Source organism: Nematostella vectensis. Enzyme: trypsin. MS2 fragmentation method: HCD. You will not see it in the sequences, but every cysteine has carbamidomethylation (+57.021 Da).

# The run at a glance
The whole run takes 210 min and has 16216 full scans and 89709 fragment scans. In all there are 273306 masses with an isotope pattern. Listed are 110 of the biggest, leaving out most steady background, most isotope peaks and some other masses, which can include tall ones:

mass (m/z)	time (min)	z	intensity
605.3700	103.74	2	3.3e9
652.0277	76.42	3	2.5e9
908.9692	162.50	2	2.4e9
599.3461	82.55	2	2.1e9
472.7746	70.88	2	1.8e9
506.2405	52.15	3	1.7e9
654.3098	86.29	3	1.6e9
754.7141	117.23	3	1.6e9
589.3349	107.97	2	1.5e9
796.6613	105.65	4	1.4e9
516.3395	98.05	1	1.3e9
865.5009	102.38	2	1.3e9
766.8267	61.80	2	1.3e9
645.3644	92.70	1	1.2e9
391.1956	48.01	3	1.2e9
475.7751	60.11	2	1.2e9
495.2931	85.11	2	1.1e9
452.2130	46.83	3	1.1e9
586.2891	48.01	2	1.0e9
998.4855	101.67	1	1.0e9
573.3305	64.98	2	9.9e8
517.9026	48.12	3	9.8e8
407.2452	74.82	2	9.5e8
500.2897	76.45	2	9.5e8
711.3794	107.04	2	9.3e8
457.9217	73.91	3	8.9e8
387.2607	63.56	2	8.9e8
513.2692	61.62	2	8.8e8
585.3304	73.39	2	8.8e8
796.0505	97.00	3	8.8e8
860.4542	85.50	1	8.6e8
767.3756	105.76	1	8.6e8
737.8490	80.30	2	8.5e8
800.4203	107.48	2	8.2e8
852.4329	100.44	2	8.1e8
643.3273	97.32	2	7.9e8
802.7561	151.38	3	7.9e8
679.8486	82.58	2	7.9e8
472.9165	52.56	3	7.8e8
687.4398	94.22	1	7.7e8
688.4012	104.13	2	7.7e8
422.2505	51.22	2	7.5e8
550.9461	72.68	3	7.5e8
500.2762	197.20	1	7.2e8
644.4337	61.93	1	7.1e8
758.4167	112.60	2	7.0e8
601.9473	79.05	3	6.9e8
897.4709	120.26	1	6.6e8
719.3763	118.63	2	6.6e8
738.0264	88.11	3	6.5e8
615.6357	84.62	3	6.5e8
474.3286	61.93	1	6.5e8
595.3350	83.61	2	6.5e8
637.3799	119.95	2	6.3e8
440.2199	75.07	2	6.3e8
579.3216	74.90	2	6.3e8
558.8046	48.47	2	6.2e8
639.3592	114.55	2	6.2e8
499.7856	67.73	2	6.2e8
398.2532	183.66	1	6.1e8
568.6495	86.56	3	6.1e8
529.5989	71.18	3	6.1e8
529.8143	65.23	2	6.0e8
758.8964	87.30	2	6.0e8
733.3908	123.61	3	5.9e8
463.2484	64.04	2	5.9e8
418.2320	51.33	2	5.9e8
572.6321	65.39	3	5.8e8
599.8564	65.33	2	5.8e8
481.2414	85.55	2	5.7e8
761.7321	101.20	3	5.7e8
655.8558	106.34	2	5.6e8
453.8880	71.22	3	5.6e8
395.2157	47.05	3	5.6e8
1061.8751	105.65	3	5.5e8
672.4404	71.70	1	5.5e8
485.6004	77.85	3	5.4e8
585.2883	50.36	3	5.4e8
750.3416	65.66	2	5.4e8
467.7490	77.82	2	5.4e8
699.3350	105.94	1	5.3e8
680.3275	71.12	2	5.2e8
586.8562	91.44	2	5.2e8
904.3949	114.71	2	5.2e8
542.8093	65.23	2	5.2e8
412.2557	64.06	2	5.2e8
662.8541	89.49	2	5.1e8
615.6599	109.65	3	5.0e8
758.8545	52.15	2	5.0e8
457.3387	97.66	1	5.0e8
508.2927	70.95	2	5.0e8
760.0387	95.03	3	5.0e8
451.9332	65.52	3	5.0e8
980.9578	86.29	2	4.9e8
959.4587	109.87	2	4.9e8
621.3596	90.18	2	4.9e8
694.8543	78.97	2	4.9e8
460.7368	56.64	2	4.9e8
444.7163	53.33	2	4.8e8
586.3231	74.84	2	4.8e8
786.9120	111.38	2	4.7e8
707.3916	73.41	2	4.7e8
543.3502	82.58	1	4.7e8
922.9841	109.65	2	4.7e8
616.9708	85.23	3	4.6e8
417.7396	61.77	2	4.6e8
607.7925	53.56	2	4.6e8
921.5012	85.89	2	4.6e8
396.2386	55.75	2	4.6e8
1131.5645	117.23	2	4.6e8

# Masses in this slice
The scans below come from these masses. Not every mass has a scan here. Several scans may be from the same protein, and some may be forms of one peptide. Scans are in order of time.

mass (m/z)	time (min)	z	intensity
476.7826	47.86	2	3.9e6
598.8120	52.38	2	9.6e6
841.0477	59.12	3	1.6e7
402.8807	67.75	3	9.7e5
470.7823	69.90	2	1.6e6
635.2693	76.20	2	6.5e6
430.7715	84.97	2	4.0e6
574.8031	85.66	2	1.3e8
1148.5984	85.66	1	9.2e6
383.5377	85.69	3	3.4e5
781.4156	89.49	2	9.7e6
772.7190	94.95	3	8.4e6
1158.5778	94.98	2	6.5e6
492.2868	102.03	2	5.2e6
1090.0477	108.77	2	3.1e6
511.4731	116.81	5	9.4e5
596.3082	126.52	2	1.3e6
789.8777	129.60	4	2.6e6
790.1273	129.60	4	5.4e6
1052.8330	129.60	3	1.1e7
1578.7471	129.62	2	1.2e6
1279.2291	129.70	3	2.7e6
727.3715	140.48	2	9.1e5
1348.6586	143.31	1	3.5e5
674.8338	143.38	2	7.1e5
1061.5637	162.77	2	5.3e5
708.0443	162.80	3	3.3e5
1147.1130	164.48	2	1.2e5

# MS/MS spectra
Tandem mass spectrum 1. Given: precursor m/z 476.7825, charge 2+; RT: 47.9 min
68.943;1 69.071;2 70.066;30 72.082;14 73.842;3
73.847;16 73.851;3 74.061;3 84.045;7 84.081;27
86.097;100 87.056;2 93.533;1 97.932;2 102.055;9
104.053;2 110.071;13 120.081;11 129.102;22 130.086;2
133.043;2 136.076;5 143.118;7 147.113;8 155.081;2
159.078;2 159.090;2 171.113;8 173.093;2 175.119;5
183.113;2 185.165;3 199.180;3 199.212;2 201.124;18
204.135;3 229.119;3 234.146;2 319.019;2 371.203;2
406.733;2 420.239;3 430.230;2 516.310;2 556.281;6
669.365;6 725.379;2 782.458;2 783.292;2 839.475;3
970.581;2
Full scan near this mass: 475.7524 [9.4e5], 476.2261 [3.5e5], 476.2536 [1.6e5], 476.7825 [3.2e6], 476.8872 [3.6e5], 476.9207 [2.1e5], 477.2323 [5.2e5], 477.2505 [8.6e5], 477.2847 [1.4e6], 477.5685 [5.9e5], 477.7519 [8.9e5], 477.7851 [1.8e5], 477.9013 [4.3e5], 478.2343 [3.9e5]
Best match: IGIINAHSK, 0.99
From: Lethal giant larvae homologue 2 domain-containing protein (NEMVEDRAFT_v1g85009, A7RKR7)
Peak annotations: 147.11 -> y1, 234.15 -> y2, 371.20 -> y3, 556.28 -> y5, 669.37 -> y6, 782.46 -> y7, 839.48 -> y8, 420.24 -> y8²⁺, 171.11 -> b2, 129.10 -> y1-H2O, 130.09 -> y1-NH3, 143.12 -> a2, 84.08 -> K-NH3 immonium, 86.10 -> L/I immonium, 87.06 -> N immonium, 110.07 -> H immonium

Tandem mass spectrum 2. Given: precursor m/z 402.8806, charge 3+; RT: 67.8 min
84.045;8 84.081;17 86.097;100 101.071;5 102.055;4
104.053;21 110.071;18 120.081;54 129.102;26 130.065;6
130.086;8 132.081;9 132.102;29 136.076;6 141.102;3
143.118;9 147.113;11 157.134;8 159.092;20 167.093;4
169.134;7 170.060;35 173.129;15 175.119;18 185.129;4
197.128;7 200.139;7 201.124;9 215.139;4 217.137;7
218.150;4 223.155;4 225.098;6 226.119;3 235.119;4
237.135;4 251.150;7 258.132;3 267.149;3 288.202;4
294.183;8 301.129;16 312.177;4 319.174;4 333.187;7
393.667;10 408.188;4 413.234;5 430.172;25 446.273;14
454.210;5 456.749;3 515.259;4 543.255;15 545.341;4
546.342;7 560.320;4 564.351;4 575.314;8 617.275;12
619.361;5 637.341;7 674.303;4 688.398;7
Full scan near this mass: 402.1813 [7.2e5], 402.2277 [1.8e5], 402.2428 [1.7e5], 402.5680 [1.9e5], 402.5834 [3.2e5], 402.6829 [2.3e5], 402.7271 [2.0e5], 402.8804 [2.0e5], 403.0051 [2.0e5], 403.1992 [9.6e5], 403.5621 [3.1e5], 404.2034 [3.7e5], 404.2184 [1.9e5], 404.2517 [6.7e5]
Best match: FFSHLSALER, 0.99
From: C-mannosyltransferase DPY19L1 (NEMVEDRAFT_v1g247236, A7ST13)
Peak annotations: 175.12 -> y1, 575.31 -> y5, 688.40 -> y6, 413.23 -> y7²⁺, 456.75 -> y8²⁺, 267.15 -> a2, 84.05 -> E-H2O immonium, 86.10 -> L/I immonium, 102.06 -> E immonium, 110.07 -> H immonium, 120.08 -> F immonium

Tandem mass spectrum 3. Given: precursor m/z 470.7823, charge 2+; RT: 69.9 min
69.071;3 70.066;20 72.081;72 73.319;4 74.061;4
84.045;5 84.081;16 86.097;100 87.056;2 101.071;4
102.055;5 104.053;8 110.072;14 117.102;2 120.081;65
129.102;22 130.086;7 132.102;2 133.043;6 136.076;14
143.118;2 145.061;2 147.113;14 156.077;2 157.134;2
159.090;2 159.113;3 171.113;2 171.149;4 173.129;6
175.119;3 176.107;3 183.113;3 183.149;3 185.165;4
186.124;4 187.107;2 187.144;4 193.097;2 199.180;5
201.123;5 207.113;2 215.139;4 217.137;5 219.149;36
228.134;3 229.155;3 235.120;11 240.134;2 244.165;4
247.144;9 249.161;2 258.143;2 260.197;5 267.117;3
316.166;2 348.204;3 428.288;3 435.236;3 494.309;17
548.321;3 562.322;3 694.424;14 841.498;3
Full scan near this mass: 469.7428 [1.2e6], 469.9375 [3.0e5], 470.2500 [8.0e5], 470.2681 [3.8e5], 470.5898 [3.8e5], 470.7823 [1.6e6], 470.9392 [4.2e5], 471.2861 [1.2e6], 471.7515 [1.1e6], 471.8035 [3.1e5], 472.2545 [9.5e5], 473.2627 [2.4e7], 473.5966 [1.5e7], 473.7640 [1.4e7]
Best match: VFSLPHLK, 0.98
From: Lethal giant larvae homologue 2 domain-containing protein (NEMVEDRAFT_v1g85009, A7RKR7)
Peak annotations: 147.11 -> y1, 260.20 -> y2, 494.31 -> y4, 694.42 -> y6, 841.50 -> y7, 247.14 -> b2, 129.10 -> y1-H2O, 130.09 -> y1-NH3, 316.17 -> b3-H2O, 219.15 -> a2, 173.13 -> internal-SL-CO, 183.11 -> internal-SL-H2O, 201.12 -> internal-SL, 235.12 -> internal-PH, 348.20 -> internal-LPH, 435.24 -> internal-SLPH, 70.07 -> P immonium, 72.08 -> V immonium, 84.08 -> K-NH3 immonium, 86.10 -> L/I immonium, 110.07 -> H immonium, 120.08 -> F immonium

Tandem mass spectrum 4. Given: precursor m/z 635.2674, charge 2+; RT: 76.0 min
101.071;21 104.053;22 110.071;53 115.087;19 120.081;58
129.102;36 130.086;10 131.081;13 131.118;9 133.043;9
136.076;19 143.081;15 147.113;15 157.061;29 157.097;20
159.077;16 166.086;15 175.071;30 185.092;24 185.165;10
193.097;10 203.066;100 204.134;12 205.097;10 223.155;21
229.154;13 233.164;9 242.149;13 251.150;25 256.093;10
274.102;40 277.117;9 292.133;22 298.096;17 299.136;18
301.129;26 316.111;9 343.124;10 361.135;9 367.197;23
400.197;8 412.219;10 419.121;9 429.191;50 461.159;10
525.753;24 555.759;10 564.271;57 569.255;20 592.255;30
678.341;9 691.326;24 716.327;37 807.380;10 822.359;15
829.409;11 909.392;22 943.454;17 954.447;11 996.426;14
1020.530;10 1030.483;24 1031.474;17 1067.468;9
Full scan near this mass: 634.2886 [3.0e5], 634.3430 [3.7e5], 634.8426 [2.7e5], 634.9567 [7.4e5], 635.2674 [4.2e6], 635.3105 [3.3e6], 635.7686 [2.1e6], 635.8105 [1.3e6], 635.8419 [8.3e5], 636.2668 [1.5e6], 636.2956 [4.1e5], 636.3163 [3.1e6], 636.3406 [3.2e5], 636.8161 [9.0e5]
Best match: SDASSMVYHCL, 0.99
From: Lethal giant larvae homologue 2 domain-containing protein (NEMVEDRAFT_v1g85009, A7RKR7)
Peak annotations: 292.13 -> y2, 429.19 -> y3, 592.26 -> y4, 691.33 -> y5, 822.36 -> y6, 909.39 -> y7, 996.43 -> y8, 1067.47 -> y9, 203.07 -> b2, 274.10 -> b3, 361.14 -> b4, 256.09 -> b3-H2O, 343.12 -> b4-H2O, 175.07 -> a2, 400.20 -> internal-VYH, 461.16 -> internal-YHC, 104.05 -> M immonium, 110.07 -> H immonium, 133.04 -> C(cam) immonium, 136.08 -> Y immonium

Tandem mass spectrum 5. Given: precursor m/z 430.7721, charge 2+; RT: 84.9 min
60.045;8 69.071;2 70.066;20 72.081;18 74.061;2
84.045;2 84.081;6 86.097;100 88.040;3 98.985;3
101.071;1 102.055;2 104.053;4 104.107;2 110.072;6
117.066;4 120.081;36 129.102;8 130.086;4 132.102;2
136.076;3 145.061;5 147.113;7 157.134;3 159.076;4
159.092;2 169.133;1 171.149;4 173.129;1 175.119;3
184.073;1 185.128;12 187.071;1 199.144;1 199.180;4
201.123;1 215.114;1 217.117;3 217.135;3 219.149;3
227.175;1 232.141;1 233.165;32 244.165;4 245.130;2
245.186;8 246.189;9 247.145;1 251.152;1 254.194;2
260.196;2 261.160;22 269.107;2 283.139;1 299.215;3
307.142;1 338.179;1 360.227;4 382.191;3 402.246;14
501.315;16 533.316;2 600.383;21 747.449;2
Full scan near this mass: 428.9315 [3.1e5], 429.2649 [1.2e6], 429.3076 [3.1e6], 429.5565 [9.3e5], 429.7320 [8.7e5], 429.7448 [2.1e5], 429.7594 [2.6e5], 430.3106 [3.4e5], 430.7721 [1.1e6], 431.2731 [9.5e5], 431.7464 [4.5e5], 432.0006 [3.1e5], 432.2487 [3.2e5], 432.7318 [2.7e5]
Best match: LFVVGLGR, 0.99
From: VWFA domain-containing protein (NEMVEDRAFT_v1g238863, A7RK44)
Peak annotations: 175.12 -> y1, 232.14 -> y2, 402.25 -> y4, 501.32 -> y5, 600.38 -> y6, 747.45 -> y7, 261.16 -> b2, 360.23 -> b3, 215.11 -> y2-NH3, 233.17 -> a2, 171.15 -> internal-VV-CO, 199.14 -> internal-VV, 219.15 -> internal-FV-CO, 247.15 -> internal-FV, 72.08 -> V immonium, 86.10 -> L/I immonium, 120.08 -> F immonium

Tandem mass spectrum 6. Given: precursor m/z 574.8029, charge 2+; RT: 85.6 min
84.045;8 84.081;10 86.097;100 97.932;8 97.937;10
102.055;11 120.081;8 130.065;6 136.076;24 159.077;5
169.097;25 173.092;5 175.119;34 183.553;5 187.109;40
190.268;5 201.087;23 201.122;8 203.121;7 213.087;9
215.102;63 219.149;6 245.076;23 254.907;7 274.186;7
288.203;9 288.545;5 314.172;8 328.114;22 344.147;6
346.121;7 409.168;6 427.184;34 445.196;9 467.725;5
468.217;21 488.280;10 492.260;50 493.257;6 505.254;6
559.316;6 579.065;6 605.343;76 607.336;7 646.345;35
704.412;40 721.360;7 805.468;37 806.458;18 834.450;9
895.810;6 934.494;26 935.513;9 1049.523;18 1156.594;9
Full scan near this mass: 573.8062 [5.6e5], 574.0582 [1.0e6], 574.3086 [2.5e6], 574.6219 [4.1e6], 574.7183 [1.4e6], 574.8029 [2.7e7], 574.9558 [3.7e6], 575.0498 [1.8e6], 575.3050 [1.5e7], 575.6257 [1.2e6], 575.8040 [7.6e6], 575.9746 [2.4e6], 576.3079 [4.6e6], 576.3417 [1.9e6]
Best match: VDETVLSMVR, 0.99
From: Lethal giant larvae homologue 2 domain-containing protein (NEMVEDRAFT_v1g85009, A7RKR7)
Peak annotations: 175.12 -> y1, 274.19 -> y2, 492.26 -> y4, 605.34 -> y5, 704.41 -> y6, 805.47 -> y7, 934.49 -> y8, 1049.52 -> y9, 215.10 -> b2, 344.15 -> b3, 445.20 -> b4, 427.18 -> b4-H2O, 187.11 -> a2, 201.12 -> internal-TV, 245.08 -> internal-DE, 84.05 -> E-H2O immonium, 86.10 -> L/I immonium, 102.06 -> E immonium

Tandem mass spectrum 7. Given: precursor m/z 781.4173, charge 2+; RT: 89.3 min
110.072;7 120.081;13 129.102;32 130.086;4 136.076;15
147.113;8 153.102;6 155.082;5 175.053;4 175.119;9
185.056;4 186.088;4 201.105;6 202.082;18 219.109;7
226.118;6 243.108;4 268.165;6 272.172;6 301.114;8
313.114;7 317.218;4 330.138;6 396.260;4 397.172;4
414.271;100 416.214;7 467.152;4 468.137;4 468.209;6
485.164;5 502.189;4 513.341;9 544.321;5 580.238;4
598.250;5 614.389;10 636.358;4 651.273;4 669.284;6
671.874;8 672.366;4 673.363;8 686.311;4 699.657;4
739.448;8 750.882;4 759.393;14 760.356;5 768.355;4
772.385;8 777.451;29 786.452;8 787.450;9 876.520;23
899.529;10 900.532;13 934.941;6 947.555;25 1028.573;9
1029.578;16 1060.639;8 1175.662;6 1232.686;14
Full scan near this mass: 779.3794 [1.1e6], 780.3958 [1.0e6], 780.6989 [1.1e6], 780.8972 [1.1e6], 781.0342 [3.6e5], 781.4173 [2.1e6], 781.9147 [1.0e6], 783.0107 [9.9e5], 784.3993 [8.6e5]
Best match: SNQGDLAVYTVPGLK, 0.99
From: Lethal giant larvae homologue 2 domain-containing protein (NEMVEDRAFT_v1g85009, A7RKR7)
Peak annotations: 147.11 -> y1, 317.22 -> y3, 414.27 -> y4, 513.34 -> y5, 614.39 -> y6, 777.45 -> y7, 876.52 -> y8, 947.56 -> y9, 1060.64 -> y10, 1175.66 -> y11, 1232.69 -> y12, 202.08 -> b2, 330.14 -> b3, 502.19 -> b5, 686.31 -> b7, 129.10 -> y1-H2O, 130.09 -> y1-NH3, 396.26 -> y4-H2O, 671.87 -> y13-H2O²⁺, 672.37 -> y13-NH3²⁺, 185.06 -> b2-NH3, 313.11 -> b3-NH3, 485.16 -> b5-NH3, 598.25 -> b6-NH3, 669.28 -> b7-NH3, 768.36 -> b8-NH3, 155.08 -> internal-PG, 186.09 -> internal-QG, 243.11 -> internal-NQ, 268.17 -> internal-PGL, 301.11 -> internal-QGD, 136.08 -> Y immonium

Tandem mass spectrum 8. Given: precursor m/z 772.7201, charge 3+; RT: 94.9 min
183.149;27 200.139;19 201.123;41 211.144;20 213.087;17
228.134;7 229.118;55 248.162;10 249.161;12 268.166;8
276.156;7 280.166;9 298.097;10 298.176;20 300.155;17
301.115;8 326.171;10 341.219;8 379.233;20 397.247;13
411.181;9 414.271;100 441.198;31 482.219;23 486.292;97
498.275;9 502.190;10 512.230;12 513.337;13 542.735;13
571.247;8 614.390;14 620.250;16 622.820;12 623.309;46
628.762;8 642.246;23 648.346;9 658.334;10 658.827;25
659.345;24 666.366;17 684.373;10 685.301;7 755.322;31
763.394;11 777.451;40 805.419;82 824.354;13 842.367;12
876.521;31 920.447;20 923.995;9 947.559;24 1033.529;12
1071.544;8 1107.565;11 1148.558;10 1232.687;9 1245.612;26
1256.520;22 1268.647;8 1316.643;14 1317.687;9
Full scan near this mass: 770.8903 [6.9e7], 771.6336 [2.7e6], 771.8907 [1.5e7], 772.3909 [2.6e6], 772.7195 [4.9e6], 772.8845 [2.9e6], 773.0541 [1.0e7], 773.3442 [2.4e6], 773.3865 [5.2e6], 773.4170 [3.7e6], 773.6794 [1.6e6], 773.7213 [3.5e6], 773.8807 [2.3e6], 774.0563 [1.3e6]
Against scan 7, this peptide measures about 754.32 Da heavier. The peaks in common include that scan's y4, y5, y6, y7, y8, y9 and y12. Moved by the same mass: scan 7's b5 to 1256.52 (b11 here).
Best match: HCLACLSNQGDLAVYTVPGLK, 0.99
From: Lethal giant larvae homologue 2 domain-containing protein (NEMVEDRAFT_v1g85009, A7RKR7)
Peak annotations: 414.27 -> y4, 513.34 -> y5, 614.39 -> y6, 777.45 -> y7, 876.52 -> y8, 947.56 -> y9, 1232.69 -> y12, 298.10 -> b2, 411.18 -> b3, 482.22 -> b4, 642.25 -> b5, 755.32 -> b6, 842.37 -> b7, 542.74 -> b9²⁺, 571.25 -> b10²⁺, 1256.52 -> b11, 628.76 -> b11²⁺, 685.30 -> b12²⁺, 397.25 -> y4-NH3, 824.35 -> b7-H2O, 620.25 -> b11-NH3²⁺, 268.17 -> internal-PGL, 280.17 -> internal-TVP-H2O, 298.18 -> internal-TVP, 300.16 -> internal-DLA, 301.12 -> internal-QGD

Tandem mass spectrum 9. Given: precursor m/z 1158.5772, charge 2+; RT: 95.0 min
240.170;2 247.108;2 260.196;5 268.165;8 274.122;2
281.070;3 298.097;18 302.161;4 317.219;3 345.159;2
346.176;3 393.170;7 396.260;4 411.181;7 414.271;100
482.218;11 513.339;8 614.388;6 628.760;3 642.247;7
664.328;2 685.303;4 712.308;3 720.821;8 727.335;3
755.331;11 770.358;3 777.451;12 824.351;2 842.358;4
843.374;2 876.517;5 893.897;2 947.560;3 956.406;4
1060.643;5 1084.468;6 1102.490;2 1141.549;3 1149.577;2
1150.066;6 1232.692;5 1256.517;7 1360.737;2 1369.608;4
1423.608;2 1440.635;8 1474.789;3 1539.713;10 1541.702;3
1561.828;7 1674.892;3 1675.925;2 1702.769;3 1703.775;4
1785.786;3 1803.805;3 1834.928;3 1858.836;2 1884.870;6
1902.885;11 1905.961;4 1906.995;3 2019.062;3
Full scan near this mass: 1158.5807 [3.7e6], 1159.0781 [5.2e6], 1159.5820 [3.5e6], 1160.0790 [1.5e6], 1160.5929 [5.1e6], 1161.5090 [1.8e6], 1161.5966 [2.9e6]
The same neutral mass as scan 8, at another charge and at about the same time. The peaks in common include scan 8's b12²⁺, y4, y5, y6, y7, y8, y9 and y12.
Best match: HCLACLSNQGDLAVYTVPGLK, 0.99
From: Lethal giant larvae homologue 2 domain-containing protein (NEMVEDRAFT_v1g85009, A7RKR7)
Peak annotations: 260.20 -> y2, 317.22 -> y3, 414.27 -> y4, 513.34 -> y5, 614.39 -> y6, 777.45 -> y7, 876.52 -> y8, 947.56 -> y9, 1060.64 -> y10, 1232.69 -> y12, 1360.74 -> y13, 1474.79 -> y14, 1561.83 -> y15, 1674.89 -> y16, 1834.93 -> y17, 1905.96 -> y18, 2019.06 -> y19, 298.10 -> b2, 411.18 -> b3, 482.22 -> b4, 642.25 -> b5, 755.33 -> b6, 842.36 -> b7, 956.41 -> b8, 1084.47 -> b9, 1256.52 -> b11, 628.76 -> b11²⁺, 1369.61 -> b12, 685.30 -> b12²⁺, 1440.64 -> b13, 720.82 -> b13²⁺, 1539.71 -> b14, 770.36 -> b14²⁺, 1702.77 -> b15, 1803.81 -> b16, 1902.89 -> b17, 396.26 -> y4-H2O, 393.17 -> b3-H2O, 824.35 -> b7-H2O, 1423.61 -> b13-NH3, 712.31 -> b13-NH3²⁺, 843.37 -> b15-NH3²⁺, 1785.79 -> b16-H2O, 893.90 -> b16-NH3²⁺, 1884.87 -> b17-H2O, 727.34 -> a6, 1149.58 -> p-H2O²⁺, 1150.07 -> p-NH3²⁺, 268.17 -> internal-PGL, 274.12 -> internal-CL, 345.16 -> internal-CLA, 1703.78 -> b15 isotope

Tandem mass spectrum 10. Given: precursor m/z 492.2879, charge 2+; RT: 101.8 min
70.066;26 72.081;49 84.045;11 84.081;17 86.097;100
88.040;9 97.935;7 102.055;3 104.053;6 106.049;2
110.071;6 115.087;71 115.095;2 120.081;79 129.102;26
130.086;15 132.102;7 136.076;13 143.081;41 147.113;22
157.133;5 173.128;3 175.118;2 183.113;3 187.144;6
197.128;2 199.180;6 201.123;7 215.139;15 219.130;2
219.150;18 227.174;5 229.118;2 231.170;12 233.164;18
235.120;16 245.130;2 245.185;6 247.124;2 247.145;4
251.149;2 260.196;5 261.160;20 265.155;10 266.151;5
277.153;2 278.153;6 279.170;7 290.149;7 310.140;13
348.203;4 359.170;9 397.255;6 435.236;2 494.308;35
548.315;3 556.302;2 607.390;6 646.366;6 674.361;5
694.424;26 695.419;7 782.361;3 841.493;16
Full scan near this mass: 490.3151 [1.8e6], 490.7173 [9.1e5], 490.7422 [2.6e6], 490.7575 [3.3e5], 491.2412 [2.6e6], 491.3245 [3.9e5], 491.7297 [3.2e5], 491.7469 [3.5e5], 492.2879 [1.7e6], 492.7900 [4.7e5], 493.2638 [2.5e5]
Relative to scan 3, this peptide measures about 43.01 Da heavier. Shared peaks include scan 3's y1, y2, y4, y6 and y7. Moved by the same mass: that scan's b2 to 290.15.
Best match: (carb)-VFSLPHLK, 0.90
From: Lethal giant larvae homologue 2 domain-containing protein (NEMVEDRAFT_v1g85009, A7RKR7)
Peak annotations: 147.11 -> y1, 260.20 -> y2, 397.26 -> y3, 494.31 -> y4, 607.39 -> y5, 694.42 -> y6, 841.49 -> y7, 143.08 -> b1, 290.15 -> b2, 129.10 -> y1-H2O, 130.09 -> y1-NH3, 359.17 -> b3-H2O, 115.09 -> a1, 173.13 -> internal-SL-CO, 183.11 -> internal-SL-H2O, 201.12 -> internal-SL, 235.12 -> internal-PH, 251.15 -> internal-HL, 348.20 -> internal-LPH, 435.24 -> internal-SLPH, 70.07 -> P immonium, 72.08 -> V immonium, 84.08 -> K-NH3 immonium, 86.10 -> L/I immonium, 110.07 -> H immonium, 120.08 -> F immonium

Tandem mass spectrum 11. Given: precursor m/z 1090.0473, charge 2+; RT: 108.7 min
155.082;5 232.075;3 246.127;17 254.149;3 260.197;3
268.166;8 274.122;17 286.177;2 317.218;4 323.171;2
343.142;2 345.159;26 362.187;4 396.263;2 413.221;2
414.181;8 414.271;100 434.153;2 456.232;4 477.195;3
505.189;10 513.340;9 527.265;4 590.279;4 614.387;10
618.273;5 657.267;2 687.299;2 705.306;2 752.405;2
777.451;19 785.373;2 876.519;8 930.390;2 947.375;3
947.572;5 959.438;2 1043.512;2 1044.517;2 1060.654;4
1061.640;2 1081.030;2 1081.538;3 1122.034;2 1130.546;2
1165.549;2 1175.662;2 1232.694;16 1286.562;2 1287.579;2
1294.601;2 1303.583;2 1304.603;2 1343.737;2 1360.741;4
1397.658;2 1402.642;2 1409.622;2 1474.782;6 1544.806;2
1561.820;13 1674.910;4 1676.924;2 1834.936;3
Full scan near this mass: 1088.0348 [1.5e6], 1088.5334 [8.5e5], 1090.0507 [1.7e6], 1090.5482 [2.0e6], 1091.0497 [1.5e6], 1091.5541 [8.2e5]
Relative to scan 8, the neutral mass is about 137.06 Da lighter. The peaks in common include that scan's y4, y5, y6, y7, y8 and y12. Shifted by that mass: that scan's b3 to 274.12 (b2 here), b4 to 345.16 (b3 here), b5 to 505.19 (b4 here), b6 to 618.27 (b5 here), b7 to 705.31 (b6 here).
Best match: CLACLSNQGDLAVYTVPGLK, 0.99
From: Lethal giant larvae homologue 2 domain-containing protein (NEMVEDRAFT_v1g85009, A7RKR7)
Peak annotations: 260.20 -> y2, 317.22 -> y3, 414.27 -> y4, 513.34 -> y5, 614.39 -> y6, 777.45 -> y7, 876.52 -> y8, 1175.66 -> y11, 1232.69 -> y12, 1360.74 -> y13, 1474.78 -> y14, 1561.82 -> y15, 1674.91 -> y16, 1834.94 -> y17, 274.12 -> b2, 345.16 -> b3, 505.19 -> b4, 618.27 -> b5, 705.31 -> b6, 1303.58 -> b12, 1402.64 -> b13, 396.26 -> y4-H2O, 1544.81 -> y15-NH3, 687.30 -> b6-H2O, 930.39 -> b8-NH3, 246.13 -> a2, 477.20 -> a4, 590.28 -> a5, 1081.54 -> p-NH3²⁺, 155.08 -> internal-PG, 232.08 -> internal-AC, 254.15 -> internal-VPG, 268.17 -> internal-PGL

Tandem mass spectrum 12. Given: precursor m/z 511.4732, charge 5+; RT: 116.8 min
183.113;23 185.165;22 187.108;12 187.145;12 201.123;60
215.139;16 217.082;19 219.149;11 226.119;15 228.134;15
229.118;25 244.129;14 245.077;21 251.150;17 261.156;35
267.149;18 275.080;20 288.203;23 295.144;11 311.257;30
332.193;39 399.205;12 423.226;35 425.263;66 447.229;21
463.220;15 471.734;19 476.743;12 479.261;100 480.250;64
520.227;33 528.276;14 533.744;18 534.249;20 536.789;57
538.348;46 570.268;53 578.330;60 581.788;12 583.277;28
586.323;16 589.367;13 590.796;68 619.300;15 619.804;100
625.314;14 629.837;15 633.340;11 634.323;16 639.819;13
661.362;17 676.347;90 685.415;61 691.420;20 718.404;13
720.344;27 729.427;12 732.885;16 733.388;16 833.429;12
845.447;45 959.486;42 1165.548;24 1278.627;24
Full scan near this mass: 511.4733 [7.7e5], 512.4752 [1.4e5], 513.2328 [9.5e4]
Best match: LDIHDKELTDISVLNCFIHLR picked at isotope +2, 0.99
From: Leucine-rich repeat-containing protein 23 (NEMVEDRAFT_v1g237728, A7REV6)
Peak annotations: 288.20 -> y2, 425.26 -> y3, 538.35 -> y4, 685.42 -> y5, 845.45 -> y6, 423.23 -> y6²⁺, 959.49 -> y7, 480.25 -> y7²⁺, 536.79 -> y8²⁺, 586.32 -> y9²⁺, 629.84 -> y10²⁺, 229.12 -> b2, 479.26 -> b4, 590.80 -> b10²⁺, 471.73 -> y7-NH3²⁺, 528.28 -> y8-NH3²⁺, 581.79 -> b10-H2O²⁺, 201.12 -> a2, 187.11 -> internal-SV, 187.15 -> internal-LT-CO, 215.14 -> internal-LT, 217.08 -> internal-TD, 228.13 -> internal-LN, 244.13 -> internal-DK, 251.15 -> internal-IH, 275.08 -> internal-NC

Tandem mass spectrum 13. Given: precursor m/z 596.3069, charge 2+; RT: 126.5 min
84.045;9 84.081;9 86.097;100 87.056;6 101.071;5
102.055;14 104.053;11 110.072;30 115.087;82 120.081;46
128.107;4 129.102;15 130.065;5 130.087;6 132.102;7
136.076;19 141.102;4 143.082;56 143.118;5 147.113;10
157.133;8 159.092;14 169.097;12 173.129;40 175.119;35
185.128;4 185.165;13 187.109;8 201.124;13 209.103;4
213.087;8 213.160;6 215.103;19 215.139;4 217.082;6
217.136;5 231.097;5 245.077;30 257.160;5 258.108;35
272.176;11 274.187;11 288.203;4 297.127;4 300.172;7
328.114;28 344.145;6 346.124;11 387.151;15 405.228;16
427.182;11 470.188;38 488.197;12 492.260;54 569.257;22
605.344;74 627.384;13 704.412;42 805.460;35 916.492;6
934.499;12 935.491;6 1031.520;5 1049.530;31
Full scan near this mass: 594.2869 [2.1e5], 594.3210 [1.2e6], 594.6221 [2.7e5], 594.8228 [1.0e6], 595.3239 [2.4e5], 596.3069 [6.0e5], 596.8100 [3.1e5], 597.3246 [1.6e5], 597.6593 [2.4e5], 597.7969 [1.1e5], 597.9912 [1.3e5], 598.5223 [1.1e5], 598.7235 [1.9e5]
Against scan 6, the neutral mass is about 43.01 Da heavier. Shared peaks include that scan's y1, y2, y4, y5, y6, y7, y8 and y9. Moved by the same mass: that scan's b2 to 258.11, b3 to 387.15, b4 to 488.20.
Best match: (carb)-VDETVLSMVR, 0.90
From: Lethal giant larvae homologue 2 domain-containing protein (NEMVEDRAFT_v1g85009, A7RKR7)
Peak annotations: 175.12 -> y1, 274.19 -> y2, 405.23 -> y3, 492.26 -> y4, 605.34 -> y5, 704.41 -> y6, 805.46 -> y7, 934.50 -> y8, 1049.53 -> y9, 143.08 -> b1, 258.11 -> b2, 387.15 -> b3, 488.20 -> b4, 257.16 -> y2-NH3, 916.49 -> y8-H2O, 1031.52 -> y9-H2O, 470.19 -> b4-H2O, 569.26 -> b5-H2O, 115.09 -> a1, 173.13 -> internal-TV-CO, 185.17 -> internal-VL-CO, 201.12 -> internal-TV, 213.09 -> internal-ET-H2O, 213.16 -> internal-VL, 217.08 -> internal-DE-CO, 231.10 -> internal-ET, 245.08 -> internal-DE, 328.11 -> internal-DET-H2O, 346.12 -> internal-DET, 84.05 -> E-H2O immonium, 86.10 -> L/I immonium, 102.06 -> E immonium, 104.05 -> M immonium

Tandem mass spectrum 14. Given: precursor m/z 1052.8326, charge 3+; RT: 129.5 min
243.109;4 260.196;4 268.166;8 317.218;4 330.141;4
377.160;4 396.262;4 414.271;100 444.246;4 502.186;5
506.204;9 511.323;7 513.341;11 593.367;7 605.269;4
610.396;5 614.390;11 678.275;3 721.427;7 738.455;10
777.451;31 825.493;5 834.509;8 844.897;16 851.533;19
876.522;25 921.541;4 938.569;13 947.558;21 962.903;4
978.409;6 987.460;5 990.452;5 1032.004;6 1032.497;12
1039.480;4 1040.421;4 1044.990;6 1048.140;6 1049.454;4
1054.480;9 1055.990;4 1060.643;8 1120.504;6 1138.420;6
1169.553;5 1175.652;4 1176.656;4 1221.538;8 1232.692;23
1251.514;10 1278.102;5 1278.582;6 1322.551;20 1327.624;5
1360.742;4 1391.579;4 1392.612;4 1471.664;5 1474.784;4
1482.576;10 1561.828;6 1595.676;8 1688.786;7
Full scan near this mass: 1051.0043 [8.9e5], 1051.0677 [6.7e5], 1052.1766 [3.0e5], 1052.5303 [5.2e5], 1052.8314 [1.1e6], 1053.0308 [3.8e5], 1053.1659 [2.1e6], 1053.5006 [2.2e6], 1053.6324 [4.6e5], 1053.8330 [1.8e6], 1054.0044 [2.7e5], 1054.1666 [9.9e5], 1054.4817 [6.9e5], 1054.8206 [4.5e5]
Against scan 9, the neutral mass is about 840.34 Da heavier. The peaks in common include that scan's y7, y8, y9, y10, y12, y13, y14 and y15. Moved by the same mass: scan 9's b2 to 1138.42 (b10 here), b3 to 1251.51 (b11 here), b4 to 1322.55 (b12 here), b5 to 1482.58 (b13 here), b6 to 1595.68 (b14 here).
Best match: SDASSMVYHCLACLSNQGDLAVYTVPGLK, 0.99
From: Lethal giant larvae homologue 2 domain-containing protein (NEMVEDRAFT_v1g85009, A7RKR7)
Peak annotations: 260.20 -> y2, 317.22 -> y3, 414.27 -> y4, 513.34 -> y5, 614.39 -> y6, 777.45 -> y7, 876.52 -> y8, 947.56 -> y9, 1060.64 -> y10, 1175.65 -> y11, 1232.69 -> y12, 1360.74 -> y13, 1474.78 -> y14, 1561.83 -> y15, 678.28 -> b7, 978.41 -> b9, 1138.42 -> b10, 1251.51 -> b11, 1322.55 -> b12, 1482.58 -> b13, 1595.68 -> b14, 962.90 -> b17²⁺, 396.26 -> y4-H2O, 1040.42 -> b19-NH3²⁺, 243.11 -> internal-NQ, 268.17 -> internal-PGL, 330.14 -> internal-SNQ, 1176.66 -> y11 isotope

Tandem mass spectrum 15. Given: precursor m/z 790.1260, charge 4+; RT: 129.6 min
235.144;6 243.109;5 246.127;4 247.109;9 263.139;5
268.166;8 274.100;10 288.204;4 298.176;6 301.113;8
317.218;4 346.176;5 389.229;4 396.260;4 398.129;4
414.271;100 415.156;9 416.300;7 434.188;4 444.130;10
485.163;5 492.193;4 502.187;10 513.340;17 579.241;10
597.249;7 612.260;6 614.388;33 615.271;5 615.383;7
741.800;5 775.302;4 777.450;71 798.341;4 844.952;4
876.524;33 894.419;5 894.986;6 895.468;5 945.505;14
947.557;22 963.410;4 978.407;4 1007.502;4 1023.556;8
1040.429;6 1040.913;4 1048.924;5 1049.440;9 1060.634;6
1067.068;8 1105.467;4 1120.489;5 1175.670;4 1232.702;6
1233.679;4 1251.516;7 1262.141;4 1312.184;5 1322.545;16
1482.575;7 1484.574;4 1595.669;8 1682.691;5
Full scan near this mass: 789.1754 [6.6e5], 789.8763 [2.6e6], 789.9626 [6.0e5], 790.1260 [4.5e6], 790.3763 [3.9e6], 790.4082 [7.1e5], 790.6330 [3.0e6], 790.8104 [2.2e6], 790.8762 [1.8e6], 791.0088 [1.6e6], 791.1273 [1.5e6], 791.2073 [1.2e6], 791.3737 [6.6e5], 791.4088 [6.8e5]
Best match: SDASSMVYHCLACLSNQGDLAVYTVPGLK picked at isotope +1, 0.99
From: Lethal giant larvae homologue 2 domain-containing protein (NEMVEDRAFT_v1g85009, A7RKR7)
Peak annotations: 317.22 -> y3, 414.27 -> y4, 513.34 -> y5, 614.39 -> y6, 777.45 -> y7, 389.23 -> y7²⁺, 876.52 -> y8, 947.56 -> y9, 1060.63 -> y10, 1175.67 -> y11, 1232.70 -> y12, 274.10 -> b3, 978.41 -> b9, 1251.52 -> b11, 1322.55 -> b12, 1482.58 -> b13, 741.80 -> b13²⁺, 1595.67 -> b14, 798.34 -> b14²⁺, 1682.69 -> b15, 1048.92 -> b19²⁺, 1105.47 -> b20²⁺, 396.26 -> y4-H2O, 1040.43 -> b19-NH3²⁺, 235.14 -> internal-VY-CO, 243.11 -> internal-NQ, 263.14 -> internal-VY, 268.17 -> internal-PGL, 298.18 -> internal-TVP, 301.11 -> internal-QGD, 415.16 -> internal-NQGD

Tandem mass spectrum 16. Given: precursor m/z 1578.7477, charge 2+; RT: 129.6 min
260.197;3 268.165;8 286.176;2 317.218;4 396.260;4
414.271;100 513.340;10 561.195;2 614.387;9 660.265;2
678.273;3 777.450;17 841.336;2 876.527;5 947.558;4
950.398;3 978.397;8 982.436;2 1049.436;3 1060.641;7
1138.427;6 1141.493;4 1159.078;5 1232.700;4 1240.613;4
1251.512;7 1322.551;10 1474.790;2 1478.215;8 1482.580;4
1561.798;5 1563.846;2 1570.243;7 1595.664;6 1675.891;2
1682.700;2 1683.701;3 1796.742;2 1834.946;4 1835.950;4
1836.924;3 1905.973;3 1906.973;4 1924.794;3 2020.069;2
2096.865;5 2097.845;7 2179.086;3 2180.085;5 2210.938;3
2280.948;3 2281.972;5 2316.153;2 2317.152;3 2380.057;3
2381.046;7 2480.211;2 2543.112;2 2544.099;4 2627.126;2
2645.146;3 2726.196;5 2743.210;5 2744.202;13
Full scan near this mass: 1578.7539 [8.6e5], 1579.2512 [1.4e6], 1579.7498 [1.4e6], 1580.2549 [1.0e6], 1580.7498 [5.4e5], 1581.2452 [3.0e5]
Same neutral mass as scan 14, at another charge and at about the same time. Recurring here: scan 14's y5, y6, y7, y8, y9, y10, y12 and y14.
Best match: SDASSMVYHCLACLSNQGDLAVYTVPGLK, 0.99
From: Lethal giant larvae homologue 2 domain-containing protein (NEMVEDRAFT_v1g85009, A7RKR7)
Peak annotations: 260.20 -> y2, 317.22 -> y3, 414.27 -> y4, 513.34 -> y5, 614.39 -> y6, 777.45 -> y7, 876.53 -> y8, 947.56 -> y9, 1060.64 -> y10, 1232.70 -> y12, 1474.79 -> y14, 1834.95 -> y17, 1905.97 -> y18, 2179.09 -> y20, 2316.15 -> y21, 678.27 -> b7, 841.34 -> b8, 978.40 -> b9, 1138.43 -> b10, 1251.51 -> b11, 1322.55 -> b12, 1482.58 -> b13, 1595.66 -> b14, 1682.70 -> b15, 1796.74 -> b16, 1924.79 -> b17, 2096.87 -> b19, 2280.95 -> b21, 2380.06 -> b22, 2543.11 -> b23, 2743.21 -> b25, 396.26 -> y4-H2O, 561.20 -> b6-H2O, 660.27 -> b7-H2O, 2627.13 -> b24-NH3, 2726.20 -> b25-NH3, 950.40 -> a9, 1570.24 -> p-NH3²⁺, 268.17 -> internal-PGL, 1683.70 -> b15 isotope, 1835.95 -> y17 isotope, 1906.97 -> y18 isotope, 2180.09 -> y20 isotope, 2317.15 -> y21 isotope, 2381.05 -> b22 isotope, 2544.10 -> b23 isotope, 2744.20 -> b25 isotope

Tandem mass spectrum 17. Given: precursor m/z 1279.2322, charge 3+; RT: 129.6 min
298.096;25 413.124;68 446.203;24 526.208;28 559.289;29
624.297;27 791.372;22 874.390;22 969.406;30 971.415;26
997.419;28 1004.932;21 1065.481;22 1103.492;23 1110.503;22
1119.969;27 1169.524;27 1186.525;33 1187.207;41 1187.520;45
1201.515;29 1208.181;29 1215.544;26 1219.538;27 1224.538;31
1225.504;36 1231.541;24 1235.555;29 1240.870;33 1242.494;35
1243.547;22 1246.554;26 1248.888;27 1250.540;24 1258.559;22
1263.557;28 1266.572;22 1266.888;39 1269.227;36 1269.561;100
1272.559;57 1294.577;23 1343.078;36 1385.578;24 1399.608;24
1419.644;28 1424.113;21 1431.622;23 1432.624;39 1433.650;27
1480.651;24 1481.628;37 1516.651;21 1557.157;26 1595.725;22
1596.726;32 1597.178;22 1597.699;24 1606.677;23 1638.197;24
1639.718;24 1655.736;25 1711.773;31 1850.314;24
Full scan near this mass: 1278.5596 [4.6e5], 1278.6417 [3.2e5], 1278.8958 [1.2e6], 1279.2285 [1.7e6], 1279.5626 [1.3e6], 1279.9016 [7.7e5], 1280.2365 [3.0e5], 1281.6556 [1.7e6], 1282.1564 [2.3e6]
Best match: not identified

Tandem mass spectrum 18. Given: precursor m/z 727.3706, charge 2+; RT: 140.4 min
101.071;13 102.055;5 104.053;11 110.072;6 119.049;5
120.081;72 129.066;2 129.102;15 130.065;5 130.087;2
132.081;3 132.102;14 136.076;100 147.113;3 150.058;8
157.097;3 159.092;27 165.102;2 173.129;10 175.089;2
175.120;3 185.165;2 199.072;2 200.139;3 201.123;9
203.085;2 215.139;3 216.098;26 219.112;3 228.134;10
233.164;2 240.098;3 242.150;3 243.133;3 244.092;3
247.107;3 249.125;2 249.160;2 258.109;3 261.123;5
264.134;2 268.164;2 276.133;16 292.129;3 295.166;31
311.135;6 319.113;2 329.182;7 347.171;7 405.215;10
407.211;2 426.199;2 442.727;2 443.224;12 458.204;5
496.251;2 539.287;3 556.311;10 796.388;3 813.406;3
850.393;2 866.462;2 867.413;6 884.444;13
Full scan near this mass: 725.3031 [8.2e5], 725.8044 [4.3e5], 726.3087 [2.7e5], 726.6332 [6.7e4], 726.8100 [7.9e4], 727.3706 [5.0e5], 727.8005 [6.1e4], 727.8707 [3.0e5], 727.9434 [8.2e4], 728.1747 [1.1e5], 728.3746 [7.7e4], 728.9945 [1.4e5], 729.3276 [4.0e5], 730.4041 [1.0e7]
Best match: TNINIEQAFQYL, 0.99
From: Ras-related protein Rab-10 (NEMVEDRAFT_v1g160457, A7RMA6)
Peak annotations: 132.10 -> y1, 295.17 -> y2, 216.10 -> b2, 329.18 -> b3, 443.22 -> b4, 556.31 -> b5, 813.41 -> b7, 884.44 -> b8, 405.22 -> y3-H2O, 199.07 -> b2-NH3, 426.20 -> b4-NH3, 539.29 -> b5-NH3, 796.39 -> b7-NH3, 867.41 -> b8-NH3, 200.14 -> internal-NI-CO, 215.14 -> internal-IE-CO, 219.11 -> internal-AF, 228.13 -> internal-NI, 240.10 -> internal-EQ-H2O, 243.13 -> internal-IE, 258.11 -> internal-EQ, 264.13 -> internal-QY-CO, 276.13 -> internal-FQ, 292.13 -> internal-QY, 347.17 -> internal-QAF, 101.07 -> Q immonium, 102.06 -> E immonium, 120.08 -> F immonium, 136.08 -> Y immonium

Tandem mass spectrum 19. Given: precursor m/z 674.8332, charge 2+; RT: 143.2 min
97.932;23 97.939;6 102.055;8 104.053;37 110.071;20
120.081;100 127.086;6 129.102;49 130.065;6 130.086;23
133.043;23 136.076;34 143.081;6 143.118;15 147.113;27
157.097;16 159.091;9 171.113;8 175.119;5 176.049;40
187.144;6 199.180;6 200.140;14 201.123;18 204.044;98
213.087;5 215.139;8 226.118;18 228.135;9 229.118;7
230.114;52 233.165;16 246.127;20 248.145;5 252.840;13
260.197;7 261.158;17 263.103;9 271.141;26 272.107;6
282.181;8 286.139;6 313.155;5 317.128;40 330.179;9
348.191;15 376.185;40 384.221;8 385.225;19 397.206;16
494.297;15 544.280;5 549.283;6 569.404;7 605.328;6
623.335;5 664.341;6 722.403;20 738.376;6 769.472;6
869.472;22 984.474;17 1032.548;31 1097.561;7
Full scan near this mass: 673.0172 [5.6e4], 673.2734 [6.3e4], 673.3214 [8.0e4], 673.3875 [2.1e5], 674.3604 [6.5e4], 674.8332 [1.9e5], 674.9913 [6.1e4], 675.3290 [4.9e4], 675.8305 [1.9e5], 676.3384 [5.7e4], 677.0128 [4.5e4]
Best match: (carb)-CIYFVETFVK, 0.90
From: Lethal giant larvae homologue 2 domain-containing protein (NEMVEDRAFT_v1g85009, A7RKR7)
Peak annotations: 147.11 -> y1, 494.30 -> y4, 623.34 -> y5, 722.40 -> y6, 869.47 -> y7, 1032.55 -> y8, 204.04 -> b1, 317.13 -> b2, 129.10 -> y1-H2O, 130.09 -> y1-NH3, 605.33 -> y5-H2O, 176.05 -> a1, 201.12 -> internal-VE-CO, 229.12 -> internal-VE, 330.18 -> internal-TFV-H2O, 348.19 -> internal-TFV, 376.19 -> internal-FVE, 102.06 -> E immonium, 120.08 -> F immonium, 133.04 -> C(cam) immonium, 136.08 -> Y immonium

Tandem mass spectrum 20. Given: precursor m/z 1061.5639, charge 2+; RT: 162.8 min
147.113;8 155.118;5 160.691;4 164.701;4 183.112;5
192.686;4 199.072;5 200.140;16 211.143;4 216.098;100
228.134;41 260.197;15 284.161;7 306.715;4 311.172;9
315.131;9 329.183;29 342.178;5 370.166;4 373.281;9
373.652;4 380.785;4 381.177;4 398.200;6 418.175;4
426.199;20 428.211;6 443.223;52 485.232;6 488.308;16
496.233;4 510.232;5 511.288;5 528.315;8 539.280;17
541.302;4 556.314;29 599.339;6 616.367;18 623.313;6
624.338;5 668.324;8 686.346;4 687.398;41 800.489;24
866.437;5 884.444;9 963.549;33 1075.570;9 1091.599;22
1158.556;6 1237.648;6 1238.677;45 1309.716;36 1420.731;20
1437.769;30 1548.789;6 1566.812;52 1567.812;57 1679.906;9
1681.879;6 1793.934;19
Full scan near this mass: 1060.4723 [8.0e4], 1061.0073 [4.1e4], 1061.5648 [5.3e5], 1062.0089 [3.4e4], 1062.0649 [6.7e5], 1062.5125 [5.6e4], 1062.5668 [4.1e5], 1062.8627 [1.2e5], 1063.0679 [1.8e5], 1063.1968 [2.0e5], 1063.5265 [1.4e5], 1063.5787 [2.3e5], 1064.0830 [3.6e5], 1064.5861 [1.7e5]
Relative to scan 18, this peptide measures about 668.39 Da heavier. Recurring here: scan 18's b2, b3, b4, b5 and b8. Shifted by that mass: scan 18's y1 to 800.49 (y7 here), y2 to 963.55 (y8 here).
Best match: TNINIEQAFQYLAQDILK, 0.99
From: Ras-related protein Rab-10 (NEMVEDRAFT_v1g160457, A7RMA6)
Peak annotations: 147.11 -> y1, 260.20 -> y2, 373.28 -> y3, 488.31 -> y4, 616.37 -> y5, 687.40 -> y6, 800.49 -> y7, 963.55 -> y8, 1091.60 -> y9, 1238.68 -> y10, 1309.72 -> y11, 1437.77 -> y12, 1566.81 -> y13, 1679.91 -> y14, 1793.93 -> y15, 216.10 -> b2, 329.18 -> b3, 443.22 -> b4, 556.31 -> b5, 884.44 -> b8, 599.34 -> y5-NH3, 1420.73 -> y12-NH3, 1548.79 -> y13-H2O, 199.07 -> b2-NH3, 311.17 -> b3-H2O, 426.20 -> b4-NH3, 539.28 -> b5-NH3, 668.32 -> b6-NH3, 866.44 -> b8-H2O, 528.32 -> a5, 200.14 -> internal-NI-CO, 228.13 -> internal-NI, 315.13 -> internal-AQD, 342.18 -> internal-NIN, 428.21 -> internal-LAQD, 485.23 -> internal-NIEQ, 510.23 -> internal-AFQY, 1567.81 -> y13 isotope

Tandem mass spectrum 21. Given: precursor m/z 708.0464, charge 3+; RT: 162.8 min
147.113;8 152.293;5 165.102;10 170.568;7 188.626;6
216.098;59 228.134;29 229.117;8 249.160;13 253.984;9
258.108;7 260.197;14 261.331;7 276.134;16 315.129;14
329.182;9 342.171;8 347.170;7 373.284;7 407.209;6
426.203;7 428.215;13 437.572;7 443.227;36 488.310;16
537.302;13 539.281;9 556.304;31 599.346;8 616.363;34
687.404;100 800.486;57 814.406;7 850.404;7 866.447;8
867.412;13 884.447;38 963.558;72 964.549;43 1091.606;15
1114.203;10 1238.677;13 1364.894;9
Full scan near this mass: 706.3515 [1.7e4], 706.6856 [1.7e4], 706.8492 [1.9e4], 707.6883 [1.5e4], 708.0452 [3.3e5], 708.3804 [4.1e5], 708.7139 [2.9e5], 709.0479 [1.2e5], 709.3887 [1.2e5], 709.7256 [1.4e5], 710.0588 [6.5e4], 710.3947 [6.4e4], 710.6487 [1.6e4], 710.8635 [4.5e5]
Same neutral mass as scan 20, at another charge and at about the same time. Shared peaks include scan 20's y3, y4, y5, y6, y7, y8, y9 and y10.
Best match: TNINIEQAFQYLAQDILK, 0.99
From: Ras-related protein Rab-10 (NEMVEDRAFT_v1g160457, A7RMA6)
Peak annotations: 147.11 -> y1, 260.20 -> y2, 373.28 -> y3, 488.31 -> y4, 616.36 -> y5, 687.40 -> y6, 800.49 -> y7, 963.56 -> y8, 1091.61 -> y9, 1238.68 -> y10, 216.10 -> b2, 329.18 -> b3, 443.23 -> b4, 556.30 -> b5, 884.45 -> b8, 599.35 -> y5-NH3, 537.30 -> y9-H2O²⁺, 426.20 -> b4-NH3, 539.28 -> b5-NH3, 866.45 -> b8-H2O, 867.41 -> b8-NH3, 228.13 -> internal-NI, 229.12 -> internal-DI, 258.11 -> internal-EQ, 276.13 -> internal-FQ, 315.13 -> internal-AQD, 347.17 -> internal-QAF, 428.22 -> internal-LAQD

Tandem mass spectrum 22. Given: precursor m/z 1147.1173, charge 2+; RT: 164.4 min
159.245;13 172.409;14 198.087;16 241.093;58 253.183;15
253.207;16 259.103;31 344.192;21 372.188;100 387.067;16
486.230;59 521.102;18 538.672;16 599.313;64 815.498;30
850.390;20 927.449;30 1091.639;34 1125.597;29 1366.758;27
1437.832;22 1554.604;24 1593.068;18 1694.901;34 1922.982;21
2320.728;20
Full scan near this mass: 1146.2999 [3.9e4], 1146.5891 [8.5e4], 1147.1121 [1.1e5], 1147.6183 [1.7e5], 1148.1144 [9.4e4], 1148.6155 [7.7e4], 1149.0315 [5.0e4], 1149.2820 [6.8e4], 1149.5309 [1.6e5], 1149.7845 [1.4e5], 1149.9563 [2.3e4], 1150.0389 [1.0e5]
Best match: (carb)-TNINIEQAFQYLAQDILKK, 0.40; or other, 0.60
From: Ras-related protein Rab-10 (NEMVEDRAFT_v1g160457, A7RMA6), if the peptide is right
Peak annotations: 815.50 -> y7, 1091.64 -> y9, 1366.76 -> y11, 1694.90 -> y14, 259.10 -> b2, 372.19 -> b3, 486.23 -> b4, 599.31 -> b5, 927.45 -> b8, 241.09 -> b2-H2O, 344.19 -> a3

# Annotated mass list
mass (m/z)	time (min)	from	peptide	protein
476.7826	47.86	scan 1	IGIINAHSK	Lethal giant larvae homologue 2 domain-containing protein (A7RKR7)
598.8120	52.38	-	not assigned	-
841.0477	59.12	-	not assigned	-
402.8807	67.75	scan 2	FFSHLSALER	C-mannosyltransferase DPY19L1 (A7ST13)
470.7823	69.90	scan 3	VFSLPHLK	Lethal giant larvae homologue 2 domain-containing protein (A7RKR7)
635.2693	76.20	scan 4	SDASSMVYHCL	Lethal giant larvae homologue 2 domain-containing protein (A7RKR7)
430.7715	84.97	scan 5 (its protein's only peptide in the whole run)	LFVVGLGR	VWFA domain-containing protein (A7RK44) (rests on one peptide)
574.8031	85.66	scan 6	VDETVLSMVR	Lethal giant larvae homologue 2 domain-containing protein (A7RKR7)
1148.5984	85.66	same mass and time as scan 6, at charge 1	VDETVLSMVR	Lethal giant larvae homologue 2 domain-containing protein (A7RKR7)
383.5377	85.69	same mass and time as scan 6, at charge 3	VDETVLSMVR	Lethal giant larvae homologue 2 domain-containing protein (A7RKR7)
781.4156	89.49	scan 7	SNQGDLAVYTVPGLK	Lethal giant larvae homologue 2 domain-containing protein (A7RKR7)
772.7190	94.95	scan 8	HCLACLSNQGDLAVYTVPGLK	Lethal giant larvae homologue 2 domain-containing protein (A7RKR7)
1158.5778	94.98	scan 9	HCLACLSNQGDLAVYTVPGLK	Lethal giant larvae homologue 2 domain-containing protein (A7RKR7)
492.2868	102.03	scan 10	(carb)-VFSLPHLK	Lethal giant larvae homologue 2 domain-containing protein (A7RKR7)
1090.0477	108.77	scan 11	CLACLSNQGDLAVYTVPGLK	Lethal giant larvae homologue 2 domain-containing protein (A7RKR7)
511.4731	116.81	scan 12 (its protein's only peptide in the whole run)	LDIHDKELTDISVLNCFIHLR picked at isotope +2	Leucine-rich repeat-containing protein 23 (A7REV6) (rests on one peptide)
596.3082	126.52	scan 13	(carb)-VDETVLSMVR	Lethal giant larvae homologue 2 domain-containing protein (A7RKR7)
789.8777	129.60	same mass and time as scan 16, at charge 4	SDASSMVYHCLACLSNQGDLAVYTVPGLK	Lethal giant larvae homologue 2 domain-containing protein (A7RKR7)
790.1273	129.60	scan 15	SDASSMVYHCLACLSNQGDLAVYTVPGLK picked at isotope +1	Lethal giant larvae homologue 2 domain-containing protein (A7RKR7)
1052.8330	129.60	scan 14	SDASSMVYHCLACLSNQGDLAVYTVPGLK	Lethal giant larvae homologue 2 domain-containing protein (A7RKR7)
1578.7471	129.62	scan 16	SDASSMVYHCLACLSNQGDLAVYTVPGLK	Lethal giant larvae homologue 2 domain-containing protein (A7RKR7)
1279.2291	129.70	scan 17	not assigned	-
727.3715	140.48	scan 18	TNINIEQAFQYL	Ras-related protein Rab-10 (A7RMA6)
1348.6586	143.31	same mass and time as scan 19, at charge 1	(carb)-CIYFVETFVK	Lethal giant larvae homologue 2 domain-containing protein (A7RKR7)
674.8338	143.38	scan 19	(carb)-CIYFVETFVK	Lethal giant larvae homologue 2 domain-containing protein (A7RKR7)
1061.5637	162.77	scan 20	TNINIEQAFQYLAQDILK	Ras-related protein Rab-10 (A7RMA6)
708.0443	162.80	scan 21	TNINIEQAFQYLAQDILK	Ras-related protein Rab-10 (A7RMA6)
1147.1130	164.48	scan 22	(carb)-TNINIEQAFQYLAQDILKK (only a guess)	Ras-related protein Rab-10 (A7RMA6), if the peptide is right

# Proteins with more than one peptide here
- Scans 1, 3, 4, 6, 7, 8, 9, 10, 11, 13, 14, 15, 16 and 19: 9 peptides of Lethal giant larvae homologue 2 domain-containing protein (NEMVEDRAFT_v1g85009, A7RKR7). These scans cover residues 701-720, 812-819 and 837-874 of its 920 residues.
- Scans 18, 20 and 21: 2 peptides of Ras-related protein Rab-10 (NEMVEDRAFT_v1g160457, A7RMA6). These scans cover residues 155-172 of its 200 residues. Scan 22 may belong here too.